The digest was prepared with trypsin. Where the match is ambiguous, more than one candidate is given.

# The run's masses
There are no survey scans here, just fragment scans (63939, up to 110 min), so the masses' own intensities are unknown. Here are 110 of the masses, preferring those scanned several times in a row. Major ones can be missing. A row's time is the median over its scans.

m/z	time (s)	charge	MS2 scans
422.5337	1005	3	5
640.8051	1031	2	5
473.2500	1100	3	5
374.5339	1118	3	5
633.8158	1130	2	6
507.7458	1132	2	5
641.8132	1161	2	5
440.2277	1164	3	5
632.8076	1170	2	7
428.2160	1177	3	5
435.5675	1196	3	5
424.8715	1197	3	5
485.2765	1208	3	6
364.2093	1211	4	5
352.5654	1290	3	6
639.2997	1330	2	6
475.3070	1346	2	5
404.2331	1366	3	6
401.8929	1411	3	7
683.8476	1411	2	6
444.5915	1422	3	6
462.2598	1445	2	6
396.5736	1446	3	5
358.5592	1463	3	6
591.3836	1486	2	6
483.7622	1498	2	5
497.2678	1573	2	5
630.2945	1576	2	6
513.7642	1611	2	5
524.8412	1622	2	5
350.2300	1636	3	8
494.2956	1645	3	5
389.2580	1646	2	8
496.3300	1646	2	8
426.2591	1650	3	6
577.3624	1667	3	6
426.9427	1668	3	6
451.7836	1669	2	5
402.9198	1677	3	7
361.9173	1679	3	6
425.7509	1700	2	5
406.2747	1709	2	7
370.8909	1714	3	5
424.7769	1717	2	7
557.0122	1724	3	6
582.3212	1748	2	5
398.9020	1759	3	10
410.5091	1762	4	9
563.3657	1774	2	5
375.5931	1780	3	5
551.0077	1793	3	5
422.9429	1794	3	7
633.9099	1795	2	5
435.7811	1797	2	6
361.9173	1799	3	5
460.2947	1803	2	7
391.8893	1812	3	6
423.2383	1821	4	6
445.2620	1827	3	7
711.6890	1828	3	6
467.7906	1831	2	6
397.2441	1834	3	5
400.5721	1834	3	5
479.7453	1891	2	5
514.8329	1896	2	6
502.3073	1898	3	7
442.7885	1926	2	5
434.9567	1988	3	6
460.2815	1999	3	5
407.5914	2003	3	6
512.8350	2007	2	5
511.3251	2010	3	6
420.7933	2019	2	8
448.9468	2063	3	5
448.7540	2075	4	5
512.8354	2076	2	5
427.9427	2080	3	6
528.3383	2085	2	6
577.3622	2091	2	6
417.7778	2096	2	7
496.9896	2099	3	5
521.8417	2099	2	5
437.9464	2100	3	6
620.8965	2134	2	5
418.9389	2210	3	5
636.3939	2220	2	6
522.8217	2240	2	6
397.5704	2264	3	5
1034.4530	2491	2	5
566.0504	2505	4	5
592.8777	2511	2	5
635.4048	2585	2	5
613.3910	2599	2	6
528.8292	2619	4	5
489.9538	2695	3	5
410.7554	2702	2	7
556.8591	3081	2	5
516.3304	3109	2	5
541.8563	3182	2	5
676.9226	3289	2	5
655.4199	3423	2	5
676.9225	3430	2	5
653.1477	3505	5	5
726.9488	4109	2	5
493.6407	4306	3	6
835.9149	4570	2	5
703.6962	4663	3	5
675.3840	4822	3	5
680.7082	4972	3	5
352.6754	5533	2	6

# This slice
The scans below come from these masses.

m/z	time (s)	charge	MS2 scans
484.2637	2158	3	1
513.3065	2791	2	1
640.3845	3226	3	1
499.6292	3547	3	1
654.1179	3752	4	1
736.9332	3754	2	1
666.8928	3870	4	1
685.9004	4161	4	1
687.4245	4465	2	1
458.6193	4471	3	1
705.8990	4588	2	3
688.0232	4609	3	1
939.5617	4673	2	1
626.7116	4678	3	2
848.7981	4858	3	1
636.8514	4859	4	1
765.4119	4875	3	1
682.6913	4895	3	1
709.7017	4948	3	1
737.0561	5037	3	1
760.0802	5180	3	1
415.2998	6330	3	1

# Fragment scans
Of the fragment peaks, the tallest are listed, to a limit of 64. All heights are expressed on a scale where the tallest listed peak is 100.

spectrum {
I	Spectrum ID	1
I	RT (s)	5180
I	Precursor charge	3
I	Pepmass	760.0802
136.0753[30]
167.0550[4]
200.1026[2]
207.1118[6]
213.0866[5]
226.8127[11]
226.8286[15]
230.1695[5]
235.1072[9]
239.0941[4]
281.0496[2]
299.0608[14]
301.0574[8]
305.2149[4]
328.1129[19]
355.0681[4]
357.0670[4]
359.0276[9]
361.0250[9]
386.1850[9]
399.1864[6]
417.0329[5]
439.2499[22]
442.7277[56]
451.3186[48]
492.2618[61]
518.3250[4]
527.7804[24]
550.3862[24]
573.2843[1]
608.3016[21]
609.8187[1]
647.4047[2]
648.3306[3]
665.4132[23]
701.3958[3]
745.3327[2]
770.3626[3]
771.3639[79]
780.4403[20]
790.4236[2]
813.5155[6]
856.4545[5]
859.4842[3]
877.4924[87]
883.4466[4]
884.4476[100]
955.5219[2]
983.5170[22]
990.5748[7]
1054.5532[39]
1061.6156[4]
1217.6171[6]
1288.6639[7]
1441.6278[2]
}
Assignment: [TMTpro]-MGDYIVAYALPDDVK[TMTpro]
Confidence in the match: secure
Ions assigned:
  451.3186 y1
  550.3862 y2
  665.4132 y3
  780.4403 y4
  877.4924 y5
  439.2499 y5^2
  990.5748 y6
  1061.6156 y7
  608.3016 b3
  771.3639 b4
  884.4476 b5
  983.5170 b6
  1054.5532 b7
  1217.6171 b8
  1288.6639 b9
  647.4047 y3-H2O
  859.4842 y5-H2O
  856.4545 a5
  955.5219 a6
  207.1118 int. AY-CO
  213.0866 int. PD
  235.1072 int. AY
  328.1129 int. PDD
  136.0753 Imm-Y
  305.2149 intact tag

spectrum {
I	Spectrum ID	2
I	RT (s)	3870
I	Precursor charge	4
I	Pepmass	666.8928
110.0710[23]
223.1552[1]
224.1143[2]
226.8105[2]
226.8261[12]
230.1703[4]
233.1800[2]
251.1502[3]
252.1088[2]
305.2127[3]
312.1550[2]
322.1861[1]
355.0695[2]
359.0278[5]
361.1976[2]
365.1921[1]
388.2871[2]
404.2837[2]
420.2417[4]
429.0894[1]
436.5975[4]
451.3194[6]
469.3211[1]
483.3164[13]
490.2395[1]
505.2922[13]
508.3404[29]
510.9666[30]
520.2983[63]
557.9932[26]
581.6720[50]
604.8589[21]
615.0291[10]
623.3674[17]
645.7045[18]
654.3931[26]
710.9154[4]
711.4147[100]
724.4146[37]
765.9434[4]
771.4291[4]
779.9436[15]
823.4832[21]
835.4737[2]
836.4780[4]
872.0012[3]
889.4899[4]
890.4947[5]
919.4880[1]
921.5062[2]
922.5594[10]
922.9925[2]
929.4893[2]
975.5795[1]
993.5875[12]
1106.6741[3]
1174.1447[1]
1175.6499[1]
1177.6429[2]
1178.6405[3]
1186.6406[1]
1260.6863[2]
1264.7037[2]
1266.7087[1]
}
Assignment: [TMTpro]-DLK[TMTpro]ENVNHLAVVTDGK[TMTpro]
Confidence in the match: secure
Ions assigned:
  451.3194 y1
  508.3404 y2
  623.3674 y3
  724.4146 y4
  823.4832 y5
  922.5594 y6
  993.5875 y7
  1106.6741 y8
  420.2417 b1
  483.3164 b3^2
  604.8589 b5^2
  654.3931 b6^2
  711.4147 b7^2
  779.9436 b8^2
  520.2983 b8^3
  836.4780 b9^2
  557.9932 b9^3
  872.0012 b10^2
  581.6720 b10^3
  975.5795 y7-H2O
  771.4291 b8-NH3^2
  223.1552 int. HL-CO
  224.1143 int. NH-CO
  251.1502 int. HL
  252.1088 int. NH
  322.1861 int. HLA
  365.1921 int. NHL
  110.0710 Imm-H
  305.2127 intact tag

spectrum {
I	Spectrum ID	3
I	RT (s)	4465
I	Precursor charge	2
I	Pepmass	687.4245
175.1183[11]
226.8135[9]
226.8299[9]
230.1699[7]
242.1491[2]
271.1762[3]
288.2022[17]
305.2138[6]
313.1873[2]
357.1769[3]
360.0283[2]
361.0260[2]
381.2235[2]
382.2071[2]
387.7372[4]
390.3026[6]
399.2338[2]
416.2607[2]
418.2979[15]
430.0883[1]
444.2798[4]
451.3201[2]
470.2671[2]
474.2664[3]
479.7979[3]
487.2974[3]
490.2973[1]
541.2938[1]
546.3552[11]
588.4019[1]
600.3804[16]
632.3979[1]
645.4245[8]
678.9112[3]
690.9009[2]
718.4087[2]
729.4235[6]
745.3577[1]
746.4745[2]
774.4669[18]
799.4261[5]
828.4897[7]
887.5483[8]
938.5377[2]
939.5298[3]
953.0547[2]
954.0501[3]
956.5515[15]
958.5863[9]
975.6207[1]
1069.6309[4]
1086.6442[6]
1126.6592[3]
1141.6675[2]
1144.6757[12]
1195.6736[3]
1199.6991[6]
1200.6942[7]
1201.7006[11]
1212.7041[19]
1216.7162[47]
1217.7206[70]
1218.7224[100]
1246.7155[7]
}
Assignment: [TMTpro]-LQVELAQLR
Confidence in the match: secure
Ions assigned:
  175.1183 y1
  288.2022 y2
  416.2607 y3
  487.2974 y4
  600.3804 y5
  729.4235 y6
  828.4897 y7
  956.5515 y8
  418.2979 b1
  546.3552 b2
  645.4245 b3
  774.4669 b4
  887.5483 b5
  958.5863 b6
  1086.6442 b7
  271.1762 y2-NH3
  399.2338 y3-NH3
  470.2671 y4-NH3
  938.5377 y8-H2O
  939.5298 y8-NH3
  390.3026 a1
  746.4745 a4
  678.9112 precursor-NH3^2
  313.1873 int. LAQ
  357.1769 int. QVE
  305.2138 intact tag

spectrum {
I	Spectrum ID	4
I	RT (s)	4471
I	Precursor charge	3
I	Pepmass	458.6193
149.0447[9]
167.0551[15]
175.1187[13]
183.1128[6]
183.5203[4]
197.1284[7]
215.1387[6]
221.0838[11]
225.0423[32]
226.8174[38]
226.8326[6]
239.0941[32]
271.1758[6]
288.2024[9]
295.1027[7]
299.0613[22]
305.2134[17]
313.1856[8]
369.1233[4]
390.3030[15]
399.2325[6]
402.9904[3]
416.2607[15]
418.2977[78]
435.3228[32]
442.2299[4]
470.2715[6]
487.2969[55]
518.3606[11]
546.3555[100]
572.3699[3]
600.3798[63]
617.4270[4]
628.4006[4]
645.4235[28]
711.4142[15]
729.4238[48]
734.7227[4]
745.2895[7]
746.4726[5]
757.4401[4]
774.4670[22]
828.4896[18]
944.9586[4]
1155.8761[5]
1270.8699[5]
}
Same neutral mass as scan 3, in a different charge state and at about the same time. The peaks in common include that scan's b4, y1, y2, y3, y4, y5, y6 and y7.
Assignment: [TMTpro]-LQVELAQLR
Confidence in the match: secure
Ions assigned:
  175.1187 y1
  288.2024 y2
  416.2607 y3
  487.2969 y4
  600.3798 y5
  729.4238 y6
  828.4896 y7
  418.2977 b1
  546.3555 b2
  645.4235 b3
  774.4670 b4
  271.1758 y2-NH3
  399.2325 y3-NH3
  470.2715 y4-NH3
  711.4142 y6-H2O
  628.4006 b3-NH3
  757.4401 b4-NH3
  390.3030 a1
  518.3606 a2
  617.4270 a3
  746.4726 a4
  313.1856 int. LAQ
  442.2299 int. ELAQ
  305.2134 intact tag

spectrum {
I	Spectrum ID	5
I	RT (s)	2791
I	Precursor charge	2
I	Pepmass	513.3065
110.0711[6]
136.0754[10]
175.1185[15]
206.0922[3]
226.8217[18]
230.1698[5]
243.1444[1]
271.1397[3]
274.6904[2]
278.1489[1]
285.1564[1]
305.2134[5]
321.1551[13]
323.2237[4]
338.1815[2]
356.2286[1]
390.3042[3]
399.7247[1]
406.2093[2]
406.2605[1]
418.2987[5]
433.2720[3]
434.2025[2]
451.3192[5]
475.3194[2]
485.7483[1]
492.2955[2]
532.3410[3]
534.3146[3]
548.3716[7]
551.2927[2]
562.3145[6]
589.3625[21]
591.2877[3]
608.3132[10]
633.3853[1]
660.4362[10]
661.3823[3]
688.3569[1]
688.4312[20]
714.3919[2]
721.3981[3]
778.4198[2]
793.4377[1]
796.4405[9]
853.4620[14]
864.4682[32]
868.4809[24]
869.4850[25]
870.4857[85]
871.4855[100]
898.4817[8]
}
Assignment: [TMTpro]-LGGGVYR
Confidence in the match: secure
Ions assigned:
  175.1185 y1
  338.1815 y2
  551.2927 y5
  608.3132 y6
  418.2987 b1
  475.3194 b2
  532.3410 b3
  589.3625 b4
  688.4312 b5
  321.1551 y2-NH3
  591.2877 y6-NH3
  390.3042 a1
  660.4362 a5
  271.1397 int. GGGV
  136.0754 Imm-Y
  305.2134 intact tag

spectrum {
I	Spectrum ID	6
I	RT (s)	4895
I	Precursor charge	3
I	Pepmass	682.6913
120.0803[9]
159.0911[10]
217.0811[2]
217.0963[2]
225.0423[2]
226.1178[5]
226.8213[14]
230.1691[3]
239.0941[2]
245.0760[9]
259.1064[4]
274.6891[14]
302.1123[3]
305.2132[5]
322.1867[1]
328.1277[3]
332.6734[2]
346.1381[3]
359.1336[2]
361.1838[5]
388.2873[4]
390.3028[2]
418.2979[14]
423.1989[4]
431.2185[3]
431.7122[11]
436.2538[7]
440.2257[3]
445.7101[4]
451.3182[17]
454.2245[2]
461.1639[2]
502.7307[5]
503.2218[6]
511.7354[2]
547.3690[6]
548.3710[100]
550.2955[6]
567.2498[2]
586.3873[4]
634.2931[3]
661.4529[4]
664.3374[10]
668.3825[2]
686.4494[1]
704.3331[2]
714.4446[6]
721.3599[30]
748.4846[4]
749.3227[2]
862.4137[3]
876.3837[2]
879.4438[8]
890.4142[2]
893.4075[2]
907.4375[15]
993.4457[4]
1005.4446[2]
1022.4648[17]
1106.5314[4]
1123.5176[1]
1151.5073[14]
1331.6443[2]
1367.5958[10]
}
Assignment: [TMTpro]-MNNGWDEFSIPK[TMTpro]
Confidence in the match: secure
Ions assigned:
  451.3182 y1
  548.3710 y2
  274.6891 y2^2
  661.4529 y3
  748.4846 y4
  436.2538 b1
  550.2955 b2
  664.3374 b3
  721.3599 b4
  907.4375 b5
  1022.4648 b6
  1151.5073 b7
  704.3331 b4-NH3
  890.4142 b5-NH3
  1005.4446 b6-NH3
  1367.5958 b9-H2O
  879.4438 a5
  1123.5176 a7
  217.0811 int. DE-CO
  245.0760 int. DE
  302.1123 int. WD
  359.1336 int. GWD
  120.0803 Imm-F
  159.0911 Imm-W
  305.2132 intact tag
Apparently also in the isolation window: [TMTpro]-IPAQPQLMLDMEQAR (3+, m/z 682.37): b3 586.3873, y5 634.2931, b4 714.4446, y6 749.3227, y8 993.4457, y9 1106.5314, y11 1331.6443

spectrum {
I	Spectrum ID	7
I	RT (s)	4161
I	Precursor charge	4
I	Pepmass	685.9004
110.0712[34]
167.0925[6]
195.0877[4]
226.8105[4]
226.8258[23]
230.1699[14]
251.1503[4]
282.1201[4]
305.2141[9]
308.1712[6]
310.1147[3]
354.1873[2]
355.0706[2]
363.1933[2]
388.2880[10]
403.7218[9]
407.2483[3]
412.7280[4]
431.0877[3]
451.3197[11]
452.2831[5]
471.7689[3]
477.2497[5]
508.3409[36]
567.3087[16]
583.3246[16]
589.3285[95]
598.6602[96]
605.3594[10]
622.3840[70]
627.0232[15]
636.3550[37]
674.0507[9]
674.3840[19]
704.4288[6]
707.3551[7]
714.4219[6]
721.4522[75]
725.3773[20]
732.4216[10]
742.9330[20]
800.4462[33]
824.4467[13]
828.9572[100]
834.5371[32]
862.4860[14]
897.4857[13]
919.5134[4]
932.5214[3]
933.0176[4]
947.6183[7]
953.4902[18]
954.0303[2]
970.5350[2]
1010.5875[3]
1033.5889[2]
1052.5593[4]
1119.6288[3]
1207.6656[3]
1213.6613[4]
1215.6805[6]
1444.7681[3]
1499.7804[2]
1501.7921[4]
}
Assignment: [TMTpro]-FDGTVEVK[TMTpro]DGHLIVNGK[TMTpro]
Confidence in the match: secure
Ions assigned:
  451.3197 y1
  508.3409 y2
  622.3840 y3
  721.4522 y4
  834.5371 y5
  947.6183 y6
  452.2831 b1
  567.3087 b2
  725.3773 b4
  824.4467 b5
  953.4902 b6
  1052.5593 b7
  742.9330 b8^2
  800.4462 b9^2
  828.9572 b10^2
  897.4857 b11^2
  598.6602 b11^3
  954.0303 b12^2
  636.3550 b12^3
  674.0507 b13^3
  605.3594 y3-NH3
  704.4288 y4-NH3
  167.0925 int. GH-CO
  195.0877 int. GH
  251.1503 int. HL
  308.1712 int. GHL
  310.1147 int. DGH
  110.0712 Imm-H
  305.2141 intact tag
  674.3840 b13^3 13C

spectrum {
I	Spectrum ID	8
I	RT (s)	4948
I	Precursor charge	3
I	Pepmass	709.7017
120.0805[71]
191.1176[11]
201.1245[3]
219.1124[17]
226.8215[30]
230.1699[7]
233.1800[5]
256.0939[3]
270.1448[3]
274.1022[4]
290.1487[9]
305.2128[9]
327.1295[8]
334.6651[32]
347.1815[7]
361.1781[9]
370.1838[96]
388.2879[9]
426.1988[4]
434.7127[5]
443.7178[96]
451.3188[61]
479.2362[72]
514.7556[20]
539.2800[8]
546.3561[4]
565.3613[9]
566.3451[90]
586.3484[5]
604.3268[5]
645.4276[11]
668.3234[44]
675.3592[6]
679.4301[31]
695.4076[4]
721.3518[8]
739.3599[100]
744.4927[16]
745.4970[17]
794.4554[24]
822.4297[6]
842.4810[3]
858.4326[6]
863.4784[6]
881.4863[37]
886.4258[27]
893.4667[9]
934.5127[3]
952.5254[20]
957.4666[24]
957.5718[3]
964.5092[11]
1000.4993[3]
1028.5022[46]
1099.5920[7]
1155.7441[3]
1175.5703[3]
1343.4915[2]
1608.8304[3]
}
Assignment: [TMTpro]-SM[Oxidation]EAFAAFASDLDK[TMTpro]
Confidence in the match: secure
Ions assigned:
  451.3188 y1
  566.3451 y2
  679.4301 y3
  794.4554 y4
  881.4863 y5
  952.5254 y6
  1099.5920 y7
  539.2800 b2
  668.3234 b3
  739.3599 b4
  886.4258 b5
  957.4666 b6
  1028.5022 b7
  1175.5703 b8
  863.4784 y5-H2O
  934.5127 y6-H2O
  604.3268 b3-CH4SO
  675.3592 b4-CH4SO
  721.3518 b4-H2O
  822.4297 b5-CH4SO
  893.4667 b6-CH4SO
  964.5092 b7-CH4SO
  858.4326 a5
  191.1176 int. AF-CO
  219.1124 int. AF
  256.0939 int. ASD-H2O
  274.1022 int. ASD
  290.1487 int. AFA
  120.0805 Imm-F
  305.2128 intact tag
Apparently also in the isolation window: [TMTpro]-AAVVVPDNVLFEGGK[TMTpro] (3+, m/z 708.42): b3 546.3561, y3 565.3613, b4 645.4276, b5 744.4927

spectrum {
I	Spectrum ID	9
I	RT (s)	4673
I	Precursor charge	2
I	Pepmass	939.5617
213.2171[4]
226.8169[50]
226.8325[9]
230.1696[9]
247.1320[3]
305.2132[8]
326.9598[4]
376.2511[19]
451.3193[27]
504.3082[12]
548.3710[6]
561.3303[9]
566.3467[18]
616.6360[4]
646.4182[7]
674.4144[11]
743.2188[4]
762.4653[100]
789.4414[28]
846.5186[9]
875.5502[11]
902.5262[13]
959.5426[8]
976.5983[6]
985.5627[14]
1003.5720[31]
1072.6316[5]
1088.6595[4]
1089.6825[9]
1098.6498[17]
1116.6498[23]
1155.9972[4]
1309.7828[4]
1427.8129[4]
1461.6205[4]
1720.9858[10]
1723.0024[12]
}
Assignment: [TMTpro]-AQGLDLTIPVDK[TMTpro]
Confidence in the match: secure
Ions assigned:
  451.3193 y1
  566.3467 y2
  762.4653 y4
  875.5502 y5
  976.5983 y6
  1089.6825 y7
  376.2511 b1
  504.3082 b2
  561.3303 b3
  674.4144 b4
  789.4414 b5
  902.5262 b6
  1003.5720 b7
  1116.6498 b8
  1427.8129 b11
  985.5627 b7-H2O
  1098.6498 b8-H2O
  646.4182 a4
  1088.6595 a8
  305.2132 intact tag

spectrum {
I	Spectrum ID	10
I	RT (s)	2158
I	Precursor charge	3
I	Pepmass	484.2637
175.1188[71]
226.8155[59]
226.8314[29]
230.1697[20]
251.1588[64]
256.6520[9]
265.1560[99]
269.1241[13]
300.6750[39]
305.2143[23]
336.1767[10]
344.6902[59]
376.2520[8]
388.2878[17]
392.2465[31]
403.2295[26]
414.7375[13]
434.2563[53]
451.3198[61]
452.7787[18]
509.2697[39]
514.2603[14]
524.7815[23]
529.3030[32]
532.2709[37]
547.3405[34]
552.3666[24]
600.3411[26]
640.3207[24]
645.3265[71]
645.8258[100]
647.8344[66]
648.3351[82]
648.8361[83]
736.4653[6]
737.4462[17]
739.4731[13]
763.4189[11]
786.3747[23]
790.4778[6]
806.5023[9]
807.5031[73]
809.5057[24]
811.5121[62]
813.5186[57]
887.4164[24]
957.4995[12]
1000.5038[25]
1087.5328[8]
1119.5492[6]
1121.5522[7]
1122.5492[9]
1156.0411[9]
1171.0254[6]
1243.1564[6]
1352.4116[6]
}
Assignment: [TMTpro]-ELTDREVER
Confidence in the match: secure
Ions assigned:
  175.1188 y1
  403.2295 y3
  532.2709 y4
  344.6902 y5^2
  509.2697 y8^2
  434.2563 b1
  547.3405 b2
  763.4189 b4
  524.7815 b6^2
  514.2603 y4-H2O
  336.1767 y5-NH3^2
  786.3747 y6-NH3
  887.4164 y7-NH3
  1000.5038 y8-NH3
  305.2143 intact tag

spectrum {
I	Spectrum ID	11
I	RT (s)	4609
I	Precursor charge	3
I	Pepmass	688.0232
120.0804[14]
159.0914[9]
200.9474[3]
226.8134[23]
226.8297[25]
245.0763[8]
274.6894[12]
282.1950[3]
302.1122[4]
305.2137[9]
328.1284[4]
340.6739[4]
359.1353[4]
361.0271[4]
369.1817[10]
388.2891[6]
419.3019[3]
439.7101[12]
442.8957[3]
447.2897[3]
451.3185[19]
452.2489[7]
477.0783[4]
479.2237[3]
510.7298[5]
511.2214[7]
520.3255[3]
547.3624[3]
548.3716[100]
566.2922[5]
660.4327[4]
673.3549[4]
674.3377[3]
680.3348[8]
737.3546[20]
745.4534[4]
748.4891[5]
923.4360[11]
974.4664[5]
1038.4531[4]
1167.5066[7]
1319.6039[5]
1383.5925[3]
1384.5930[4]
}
Relative to scan 6, this peptide measures about 16.00 Da heavier. Shared peaks include that scan's y1, y2, y2^2 and y4. Moved by the same mass: that scan's b1 to 452.2489, b2 to 566.2922, b3 to 680.3348, b4 to 737.3546, b5 to 923.4360.
Assignment: [TMTpro]-M[Oxidation]NNGWDEFSIPK[TMTpro]
Confidence in the match: secure
Ions assigned:
  451.3185 y1
  548.3716 y2
  274.6894 y2^2
  748.4891 y4
  452.2489 b1
  566.2922 b2
  680.3348 b3
  737.3546 b4
  923.4360 b5
  1038.4531 b6
  1167.5066 b7
  673.3549 b4-CH4SO
  974.4664 b6-CH4SO
  1383.5925 b9-H2O
  245.0763 int. DE
  302.1122 int. WD
  359.1353 int. GWD
  120.0804 Imm-F
  159.0914 Imm-W
  305.2137 intact tag
  1384.5930 b9-H2O 13C

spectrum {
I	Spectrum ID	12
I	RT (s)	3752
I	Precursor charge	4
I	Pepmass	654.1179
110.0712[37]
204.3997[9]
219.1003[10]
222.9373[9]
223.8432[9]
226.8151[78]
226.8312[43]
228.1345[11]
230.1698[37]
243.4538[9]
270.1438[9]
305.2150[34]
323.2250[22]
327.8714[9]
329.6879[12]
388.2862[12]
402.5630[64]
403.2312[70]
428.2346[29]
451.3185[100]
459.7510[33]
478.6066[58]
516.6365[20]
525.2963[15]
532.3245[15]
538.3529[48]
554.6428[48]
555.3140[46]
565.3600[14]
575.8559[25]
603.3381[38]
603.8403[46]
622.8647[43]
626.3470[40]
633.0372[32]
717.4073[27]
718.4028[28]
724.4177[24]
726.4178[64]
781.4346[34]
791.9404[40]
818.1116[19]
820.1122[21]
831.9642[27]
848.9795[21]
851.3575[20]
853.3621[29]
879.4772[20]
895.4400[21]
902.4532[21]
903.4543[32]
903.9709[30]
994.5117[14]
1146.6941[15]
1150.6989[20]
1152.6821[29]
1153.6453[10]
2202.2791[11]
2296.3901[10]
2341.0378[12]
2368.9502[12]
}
Assignment: [TMTpro]-QDK[TMTpro]GLVSDMIHGGTK[TMTpro]D
Confidence in the match: probable
Ions assigned:
  724.4177 y4
  781.4346 y5
  459.7510 y6^2
  1150.6989 b5
  575.8559 b5^2
  726.4178 b8^2
  791.9404 b9^2
  717.4073 b8-H2O^2
  110.0712 Imm-H
  305.2150 intact tag

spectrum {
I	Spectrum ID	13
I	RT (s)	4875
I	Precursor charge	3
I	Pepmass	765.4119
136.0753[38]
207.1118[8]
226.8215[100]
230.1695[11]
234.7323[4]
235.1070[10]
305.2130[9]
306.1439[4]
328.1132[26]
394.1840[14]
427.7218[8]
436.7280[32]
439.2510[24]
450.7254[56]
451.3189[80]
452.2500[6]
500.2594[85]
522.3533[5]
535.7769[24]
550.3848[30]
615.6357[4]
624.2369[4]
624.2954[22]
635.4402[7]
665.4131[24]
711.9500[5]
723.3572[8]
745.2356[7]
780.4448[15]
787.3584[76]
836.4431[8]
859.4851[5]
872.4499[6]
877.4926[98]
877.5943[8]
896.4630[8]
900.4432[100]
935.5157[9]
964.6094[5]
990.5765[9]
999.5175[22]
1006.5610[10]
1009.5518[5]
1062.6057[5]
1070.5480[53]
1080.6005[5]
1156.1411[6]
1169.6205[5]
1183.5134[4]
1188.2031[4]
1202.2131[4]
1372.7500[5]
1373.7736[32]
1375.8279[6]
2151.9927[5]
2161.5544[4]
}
Relative to scan 1, the neutral mass is about 16.00 Da heavier. Shared peaks include that scan's y1, y2, y3, y4, y5, y5^2 and y6. Shifted by that mass: that scan's b3 to 624.2954, b4 to 787.3584, b5 to 900.4432, b6 to 999.5175, b7 to 1070.5480.
Assignment: [TMTpro]-M[Oxidation]GDYIVAYALPDDVK[TMTpro]
Confidence in the match: secure
Ions assigned:
  451.3189 y1
  550.3848 y2
  665.4131 y3
  780.4448 y4
  877.4926 y5
  439.2510 y5^2
  990.5765 y6
  452.2500 b1
  624.2954 b3
  787.3584 b4
  900.4432 b5
  999.5175 b6
  1070.5480 b7
  859.4851 y5-H2O
  723.3572 b4-CH4SO
  836.4431 b5-CH4SO
  935.5157 b6-CH4SO
  1169.6205 b8-CH4SO
  872.4499 a5
  207.1118 int. AY-CO
  235.1070 int. AY
  306.1439 int. AYA
  328.1132 int. PDD
  136.0753 Imm-Y
  305.2130 intact tag

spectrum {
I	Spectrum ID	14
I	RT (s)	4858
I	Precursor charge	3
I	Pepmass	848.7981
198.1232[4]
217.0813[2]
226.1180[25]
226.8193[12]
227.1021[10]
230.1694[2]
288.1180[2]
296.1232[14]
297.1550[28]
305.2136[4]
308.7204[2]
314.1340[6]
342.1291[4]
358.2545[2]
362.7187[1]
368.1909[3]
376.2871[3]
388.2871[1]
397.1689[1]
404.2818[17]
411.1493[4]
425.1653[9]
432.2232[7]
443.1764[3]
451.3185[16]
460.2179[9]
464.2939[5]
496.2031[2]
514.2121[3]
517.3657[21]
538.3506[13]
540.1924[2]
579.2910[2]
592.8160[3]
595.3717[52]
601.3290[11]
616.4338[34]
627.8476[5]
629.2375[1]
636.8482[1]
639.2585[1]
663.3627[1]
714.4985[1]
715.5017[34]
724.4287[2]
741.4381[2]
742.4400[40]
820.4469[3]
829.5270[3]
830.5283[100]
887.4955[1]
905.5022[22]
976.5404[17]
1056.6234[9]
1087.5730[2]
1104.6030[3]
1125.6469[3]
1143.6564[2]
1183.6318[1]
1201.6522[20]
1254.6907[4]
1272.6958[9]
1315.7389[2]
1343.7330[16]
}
Assignment: [TMTpro]-VIVVDPESEAPQAYFGSK[TMTpro]
Confidence in the match: secure
Ions assigned:
  451.3185 y1
  538.3506 y2
  595.3717 y3
  742.4400 y4
  905.5022 y5
  976.5404 y6
  1104.6030 y7
  1201.6522 y8
  601.3290 y8^2
  636.8482 y9^2
  404.2818 b1
  517.3657 b2
  616.4338 b3
  715.5017 b4
  830.5283 b5
  1056.6234 b7
  1143.6564 b8
  1272.6958 b9
  1343.7330 b10
  724.4287 y4-H2O
  362.7187 y4-H2O^2
  887.4955 y5-H2O
  1087.5730 y7-NH3
  1183.6318 y8-H2O
  592.8160 y8-NH3^2
  627.8476 y9-H2O^2
  1125.6469 b8-H2O
  1254.6907 b9-H2O
  376.2871 a1
  1315.7389 a10
  198.1232 int. PQ-CO
  217.0813 int. ES
  226.1180 int. PQ
  227.1021 int. PE
  288.1180 int. SEA
  296.1232 int. PES-H2O
  297.1550 int. APQ
  314.1340 int. PES
  342.1291 int. DPE
  368.1909 int. APQA
  443.1764 int. PESE
  460.2179 int. PQAY
  514.2121 int. PESEA
  305.2136 intact tag

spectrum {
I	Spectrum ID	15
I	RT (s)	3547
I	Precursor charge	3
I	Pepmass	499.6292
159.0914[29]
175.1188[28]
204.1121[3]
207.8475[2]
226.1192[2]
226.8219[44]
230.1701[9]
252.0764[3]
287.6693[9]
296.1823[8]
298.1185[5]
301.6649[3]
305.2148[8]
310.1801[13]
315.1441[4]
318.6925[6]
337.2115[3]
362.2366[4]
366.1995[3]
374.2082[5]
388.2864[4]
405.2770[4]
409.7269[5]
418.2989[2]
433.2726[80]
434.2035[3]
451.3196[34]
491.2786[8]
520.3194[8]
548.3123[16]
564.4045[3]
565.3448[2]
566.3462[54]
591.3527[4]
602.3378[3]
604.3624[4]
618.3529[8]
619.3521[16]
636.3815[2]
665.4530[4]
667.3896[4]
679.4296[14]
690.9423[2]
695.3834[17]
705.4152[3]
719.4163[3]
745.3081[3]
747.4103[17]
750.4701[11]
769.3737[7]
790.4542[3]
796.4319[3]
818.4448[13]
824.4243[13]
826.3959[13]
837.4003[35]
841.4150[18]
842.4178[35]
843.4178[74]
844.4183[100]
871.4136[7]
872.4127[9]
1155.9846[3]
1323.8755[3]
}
Assignment: [TMTpro]-QWQAIDK[TMTpro]
Confidence in the match: secure
Ions assigned:
  451.3196 y1
  566.3462 y2
  679.4296 y3
  750.4701 y4
  433.2726 b1
  619.3521 b2
  747.4103 b3
  818.4448 b4
  405.2770 a1
  591.3527 a2
  719.4163 a3
  790.4542 a4
  159.0914 Imm-W
  305.2148 intact tag

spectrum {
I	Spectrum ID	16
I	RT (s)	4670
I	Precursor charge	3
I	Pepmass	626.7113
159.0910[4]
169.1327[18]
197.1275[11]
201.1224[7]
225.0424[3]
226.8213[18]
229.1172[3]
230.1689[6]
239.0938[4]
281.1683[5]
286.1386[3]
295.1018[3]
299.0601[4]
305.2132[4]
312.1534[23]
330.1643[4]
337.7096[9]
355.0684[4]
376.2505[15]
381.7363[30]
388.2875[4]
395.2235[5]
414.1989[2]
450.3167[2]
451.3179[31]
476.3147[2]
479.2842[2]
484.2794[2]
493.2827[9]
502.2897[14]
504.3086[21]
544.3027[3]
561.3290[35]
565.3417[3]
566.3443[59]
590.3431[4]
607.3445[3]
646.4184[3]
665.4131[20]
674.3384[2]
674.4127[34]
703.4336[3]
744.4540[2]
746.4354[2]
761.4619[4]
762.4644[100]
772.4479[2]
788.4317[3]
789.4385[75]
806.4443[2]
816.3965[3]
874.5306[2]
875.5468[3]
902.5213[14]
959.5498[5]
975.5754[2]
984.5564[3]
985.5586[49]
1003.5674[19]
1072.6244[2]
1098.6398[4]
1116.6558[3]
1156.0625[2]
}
The same neutral mass as scan 9, in a different charge state and at about the same time. Recurring here: scan 9's b5, b6, b7, b8, y1, y2, y4 and y5.
Assignment: [TMTpro]-AQGLDLTIPVDK[TMTpro]
Confidence in the match: secure
Ions assigned:
  451.3179 y1
  566.3443 y2
  665.4131 y3
  762.4644 y4
  381.7363 y4^2
  875.5468 y5
  376.2505 b1
  504.3086 b2
  561.3290 b3
  674.4127 b4
  789.4385 b5
  902.5213 b6
  1003.5674 b7
  1116.6558 b8
  744.4540 y4-H2O
  544.3027 b3-NH3
  985.5586 b7-H2O
  1098.6398 b8-H2O
  476.3147 a2
  646.4184 a4
  874.5306 a6
  975.5754 a7
  169.1327 int. PV-CO
  197.1275 int. PV
  201.1224 int. LD-CO
  229.1172 int. LD
  286.1386 int. GLD
  312.1534 int. PVD
  330.1643 int. DLT
  414.1989 int. QGLD
  305.2132 intact tag

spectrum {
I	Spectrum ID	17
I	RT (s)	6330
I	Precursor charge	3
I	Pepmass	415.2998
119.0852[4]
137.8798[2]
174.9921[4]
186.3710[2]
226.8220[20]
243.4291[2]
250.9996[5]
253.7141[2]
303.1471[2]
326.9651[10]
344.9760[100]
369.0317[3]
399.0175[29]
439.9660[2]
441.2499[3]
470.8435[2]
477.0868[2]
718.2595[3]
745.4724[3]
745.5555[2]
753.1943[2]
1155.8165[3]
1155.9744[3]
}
Assignment: unassigned

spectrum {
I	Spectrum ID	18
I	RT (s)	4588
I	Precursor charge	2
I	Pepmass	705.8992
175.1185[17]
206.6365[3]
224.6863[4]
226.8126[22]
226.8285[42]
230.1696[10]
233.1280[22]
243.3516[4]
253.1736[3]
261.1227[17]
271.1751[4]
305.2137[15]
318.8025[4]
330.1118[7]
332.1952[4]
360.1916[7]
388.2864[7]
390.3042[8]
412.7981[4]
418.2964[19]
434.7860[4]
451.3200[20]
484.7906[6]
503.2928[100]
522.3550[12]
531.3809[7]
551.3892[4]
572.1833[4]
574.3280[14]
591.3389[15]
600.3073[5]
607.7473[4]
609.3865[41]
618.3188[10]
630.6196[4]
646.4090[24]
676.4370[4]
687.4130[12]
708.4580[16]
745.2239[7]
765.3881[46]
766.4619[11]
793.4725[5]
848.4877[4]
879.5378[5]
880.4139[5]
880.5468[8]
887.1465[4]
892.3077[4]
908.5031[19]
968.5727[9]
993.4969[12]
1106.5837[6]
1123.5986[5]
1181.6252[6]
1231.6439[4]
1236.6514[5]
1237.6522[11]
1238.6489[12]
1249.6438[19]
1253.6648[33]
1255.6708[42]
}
Assignment: [TMTpro]-LIDFN[Deamidated]GGTLR
Confidence in the match: secure
Ions assigned:
  175.1185 y1
  503.2928 y5
  618.3188 y6
  765.3881 y7
  880.4139 y8
  993.4969 y9
  418.2964 b1
  531.3809 b2
  646.4090 b3
  793.4725 b4
  908.5031 b5
  1123.5986 b8
  271.1751 y2-NH3
  600.3073 y6-H2O
  390.3042 a1
  305.2137 intact tag

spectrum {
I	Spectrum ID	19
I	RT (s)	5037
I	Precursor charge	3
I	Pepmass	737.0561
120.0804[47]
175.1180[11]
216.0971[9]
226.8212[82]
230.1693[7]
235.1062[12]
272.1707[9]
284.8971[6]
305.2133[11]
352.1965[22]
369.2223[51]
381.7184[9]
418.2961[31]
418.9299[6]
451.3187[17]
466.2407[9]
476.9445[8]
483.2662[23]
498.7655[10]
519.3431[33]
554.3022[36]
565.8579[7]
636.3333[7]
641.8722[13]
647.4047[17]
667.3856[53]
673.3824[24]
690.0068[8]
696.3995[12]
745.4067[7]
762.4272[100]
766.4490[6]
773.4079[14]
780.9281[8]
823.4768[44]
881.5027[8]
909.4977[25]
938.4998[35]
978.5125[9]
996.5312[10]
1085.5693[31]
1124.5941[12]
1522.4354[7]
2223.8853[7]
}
Assignment: [TMTpro]-LTQDFSQFDGVLANPPR
Confidence in the match: secure
Ions assigned:
  175.1180 y1
  272.1707 y2
  369.2223 y3
  483.2662 y4
  554.3022 y5
  667.3856 y6
  766.4490 y7
  823.4768 y8
  938.4998 y9
  1085.5693 y10
  418.2961 b1
  519.3431 b2
  647.4047 b3
  762.4272 b4
  909.4977 b5
  996.5312 b6
  1124.5941 b7
  352.1965 y3-NH3
  466.2407 y4-NH3
  745.4067 b4-NH3
  978.5125 b6-H2O
  881.5027 a5
  216.0971 int. SQ
  235.1062 int. FS
  120.0804 Imm-F
  305.2133 intact tag

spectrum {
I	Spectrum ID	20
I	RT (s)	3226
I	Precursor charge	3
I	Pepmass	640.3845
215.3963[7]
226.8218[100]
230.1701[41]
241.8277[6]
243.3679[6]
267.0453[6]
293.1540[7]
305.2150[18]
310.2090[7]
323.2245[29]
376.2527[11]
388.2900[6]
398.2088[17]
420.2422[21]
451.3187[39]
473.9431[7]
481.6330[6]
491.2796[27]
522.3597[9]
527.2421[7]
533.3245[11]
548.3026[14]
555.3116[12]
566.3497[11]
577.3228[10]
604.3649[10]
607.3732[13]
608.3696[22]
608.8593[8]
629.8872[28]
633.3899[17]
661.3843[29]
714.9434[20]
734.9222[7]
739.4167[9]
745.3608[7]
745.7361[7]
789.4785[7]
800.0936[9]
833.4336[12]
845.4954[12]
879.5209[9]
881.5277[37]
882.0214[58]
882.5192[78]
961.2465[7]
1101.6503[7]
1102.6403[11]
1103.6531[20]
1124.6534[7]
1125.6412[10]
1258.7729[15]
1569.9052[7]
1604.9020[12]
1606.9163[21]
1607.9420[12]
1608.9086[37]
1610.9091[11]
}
Assignment: [TMTpro]-ADGLPYK[TMTpro]DK[TMTpro]
Confidence in the match: probable
Ions assigned:
  451.3187 y1
  566.3497 y2
  1258.7729 y5
  629.8872 y5^2
  714.9434 y7^2
  376.2527 b1
  491.2796 b2
  548.3026 b3
  661.3843 b4
  734.9222 b8^2
  633.3899 a4
  305.2150 intact tag

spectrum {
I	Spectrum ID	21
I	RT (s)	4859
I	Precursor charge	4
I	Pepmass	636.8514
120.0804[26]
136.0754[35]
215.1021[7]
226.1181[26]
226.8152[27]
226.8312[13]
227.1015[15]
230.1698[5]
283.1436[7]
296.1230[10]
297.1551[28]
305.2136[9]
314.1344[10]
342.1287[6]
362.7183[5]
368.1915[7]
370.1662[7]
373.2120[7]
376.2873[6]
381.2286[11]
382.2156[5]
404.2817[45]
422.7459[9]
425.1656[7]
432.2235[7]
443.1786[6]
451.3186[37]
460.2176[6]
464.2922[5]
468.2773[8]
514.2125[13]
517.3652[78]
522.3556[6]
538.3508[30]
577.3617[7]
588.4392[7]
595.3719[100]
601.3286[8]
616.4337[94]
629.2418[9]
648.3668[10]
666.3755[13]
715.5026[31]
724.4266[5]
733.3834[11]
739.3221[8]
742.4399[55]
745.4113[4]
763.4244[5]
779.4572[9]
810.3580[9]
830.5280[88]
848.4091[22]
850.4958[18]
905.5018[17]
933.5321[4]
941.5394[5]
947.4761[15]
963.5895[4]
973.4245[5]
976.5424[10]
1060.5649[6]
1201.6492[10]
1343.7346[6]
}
Same neutral mass as scan 14, in a different charge state and at about the same time. Shared peaks include scan 14's y1, y2, y3, y4, y5, y6, y8 and y8^2.
Assignment: [TMTpro]-VIVVDPESEAPQAYFGSK[TMTpro]
Confidence in the match: secure
Ions assigned:
  451.3186 y1
  538.3508 y2
  595.3719 y3
  742.4399 y4
  905.5018 y5
  976.5424 y6
  1201.6492 y8
  601.3286 y8^2
  404.2817 b1
  517.3652 b2
  616.4337 b3
  715.5026 b4
  830.5280 b5
  1343.7346 b10
  577.3617 y3-H2O
  724.4266 y4-H2O
  362.7183 y4-H2O^2
  376.2873 a1
  588.4392 a3
  215.1021 int. VD
  226.1181 int. PQ
  227.1015 int. PE
  296.1230 int. PES-H2O
  297.1551 int. APQ
  314.1344 int. PES
  342.1287 int. DPE
  368.1915 int. APQA
  443.1786 int. PESE
  460.2176 int. PQAY
  514.2125 int. PESEA
  120.0804 Imm-F
  136.0754 Imm-Y
  305.2136 intact tag
Apparently also in the isolation window: [TMTpro]-YPTLALVDSTQELR (3+, m/z 637.36): b3 666.3755, y6 733.3834, b4 779.4572, y7 848.4091, b5 850.4958, y8 947.4761, y9 1060.5649

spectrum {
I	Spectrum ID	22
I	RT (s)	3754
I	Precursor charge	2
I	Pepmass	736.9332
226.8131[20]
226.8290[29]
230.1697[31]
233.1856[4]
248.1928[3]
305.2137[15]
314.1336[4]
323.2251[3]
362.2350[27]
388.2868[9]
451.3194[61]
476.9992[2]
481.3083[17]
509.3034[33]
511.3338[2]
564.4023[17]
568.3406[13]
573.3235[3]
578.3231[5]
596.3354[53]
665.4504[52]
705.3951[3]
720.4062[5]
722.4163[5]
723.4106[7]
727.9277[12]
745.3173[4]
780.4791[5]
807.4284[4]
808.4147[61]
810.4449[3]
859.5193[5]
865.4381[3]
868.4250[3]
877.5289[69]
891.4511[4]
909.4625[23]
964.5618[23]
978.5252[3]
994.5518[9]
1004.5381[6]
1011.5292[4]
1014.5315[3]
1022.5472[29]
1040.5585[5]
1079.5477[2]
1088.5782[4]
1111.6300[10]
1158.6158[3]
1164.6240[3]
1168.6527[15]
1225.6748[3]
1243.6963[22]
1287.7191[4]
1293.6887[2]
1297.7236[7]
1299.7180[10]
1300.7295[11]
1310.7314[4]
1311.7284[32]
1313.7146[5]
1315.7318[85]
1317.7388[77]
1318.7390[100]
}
Assignment: [TMTpro]-GFSPDTLK[TMTpro]
Confidence in the match: secure
Ions assigned:
  451.3194 y1
  564.4023 y2
  665.4504 y3
  780.4791 y4
  877.5289 y5
  964.5618 y6
  1111.6300 y7
  362.2350 b1
  509.3034 b2
  596.3354 b3
  808.4147 b5
  909.4625 b6
  1022.5472 b7
  859.5193 y5-H2O
  578.3231 b3-H2O
  891.4511 b6-H2O
  1004.5381 b7-H2O
  481.3083 a2
  568.3406 a3
  994.5518 a7
  727.9277 precursor-H2O^2
  314.1336 int. PDT
  305.2137 intact tag

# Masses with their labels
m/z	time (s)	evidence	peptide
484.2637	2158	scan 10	[TMTpro]-ELTDREVER
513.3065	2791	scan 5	[TMTpro]-LGGGVYR
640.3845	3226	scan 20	[TMTpro]-ADGLPYK[TMTpro]DK[TMTpro]
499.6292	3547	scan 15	[TMTpro]-QWQAIDK[TMTpro]
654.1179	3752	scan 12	[TMTpro]-QDK[TMTpro]GLVSDMIHGGTK[TMTpro]D
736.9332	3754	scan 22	[TMTpro]-GFSPDTLK[TMTpro]
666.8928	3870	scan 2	[TMTpro]-DLK[TMTpro]ENVNHLAVVTDGK[TMTpro]
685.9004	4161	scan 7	[TMTpro]-FDGTVEVK[TMTpro]DGHLIVNGK[TMTpro]
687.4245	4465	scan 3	[TMTpro]-LQVELAQLR
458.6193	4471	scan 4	[TMTpro]-LQVELAQLR
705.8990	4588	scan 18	[TMTpro]-LIDFN[Deamidated]GGTLR
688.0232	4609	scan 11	[TMTpro]-M[Oxidation]NNGWDEFSIPK[TMTpro]
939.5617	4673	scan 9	[TMTpro]-AQGLDLTIPVDK[TMTpro]
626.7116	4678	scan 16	[TMTpro]-AQGLDLTIPVDK[TMTpro]
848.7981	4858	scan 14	[TMTpro]-VIVVDPESEAPQAYFGSK[TMTpro]
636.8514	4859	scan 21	[TMTpro]-VIVVDPESEAPQAYFGSK[TMTpro]
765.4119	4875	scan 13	[TMTpro]-M[Oxidation]GDYIVAYALPDDVK[TMTpro]
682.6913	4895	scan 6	[TMTpro]-MNNGWDEFSIPK[TMTpro]
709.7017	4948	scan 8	[TMTpro]-SM[Oxidation]EAFAAFASDLDK[TMTpro]
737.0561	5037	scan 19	[TMTpro]-LTQDFSQFDGVLANPPR
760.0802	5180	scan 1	[TMTpro]-MGDYIVAYALPDDVK[TMTpro]
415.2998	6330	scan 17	unassigned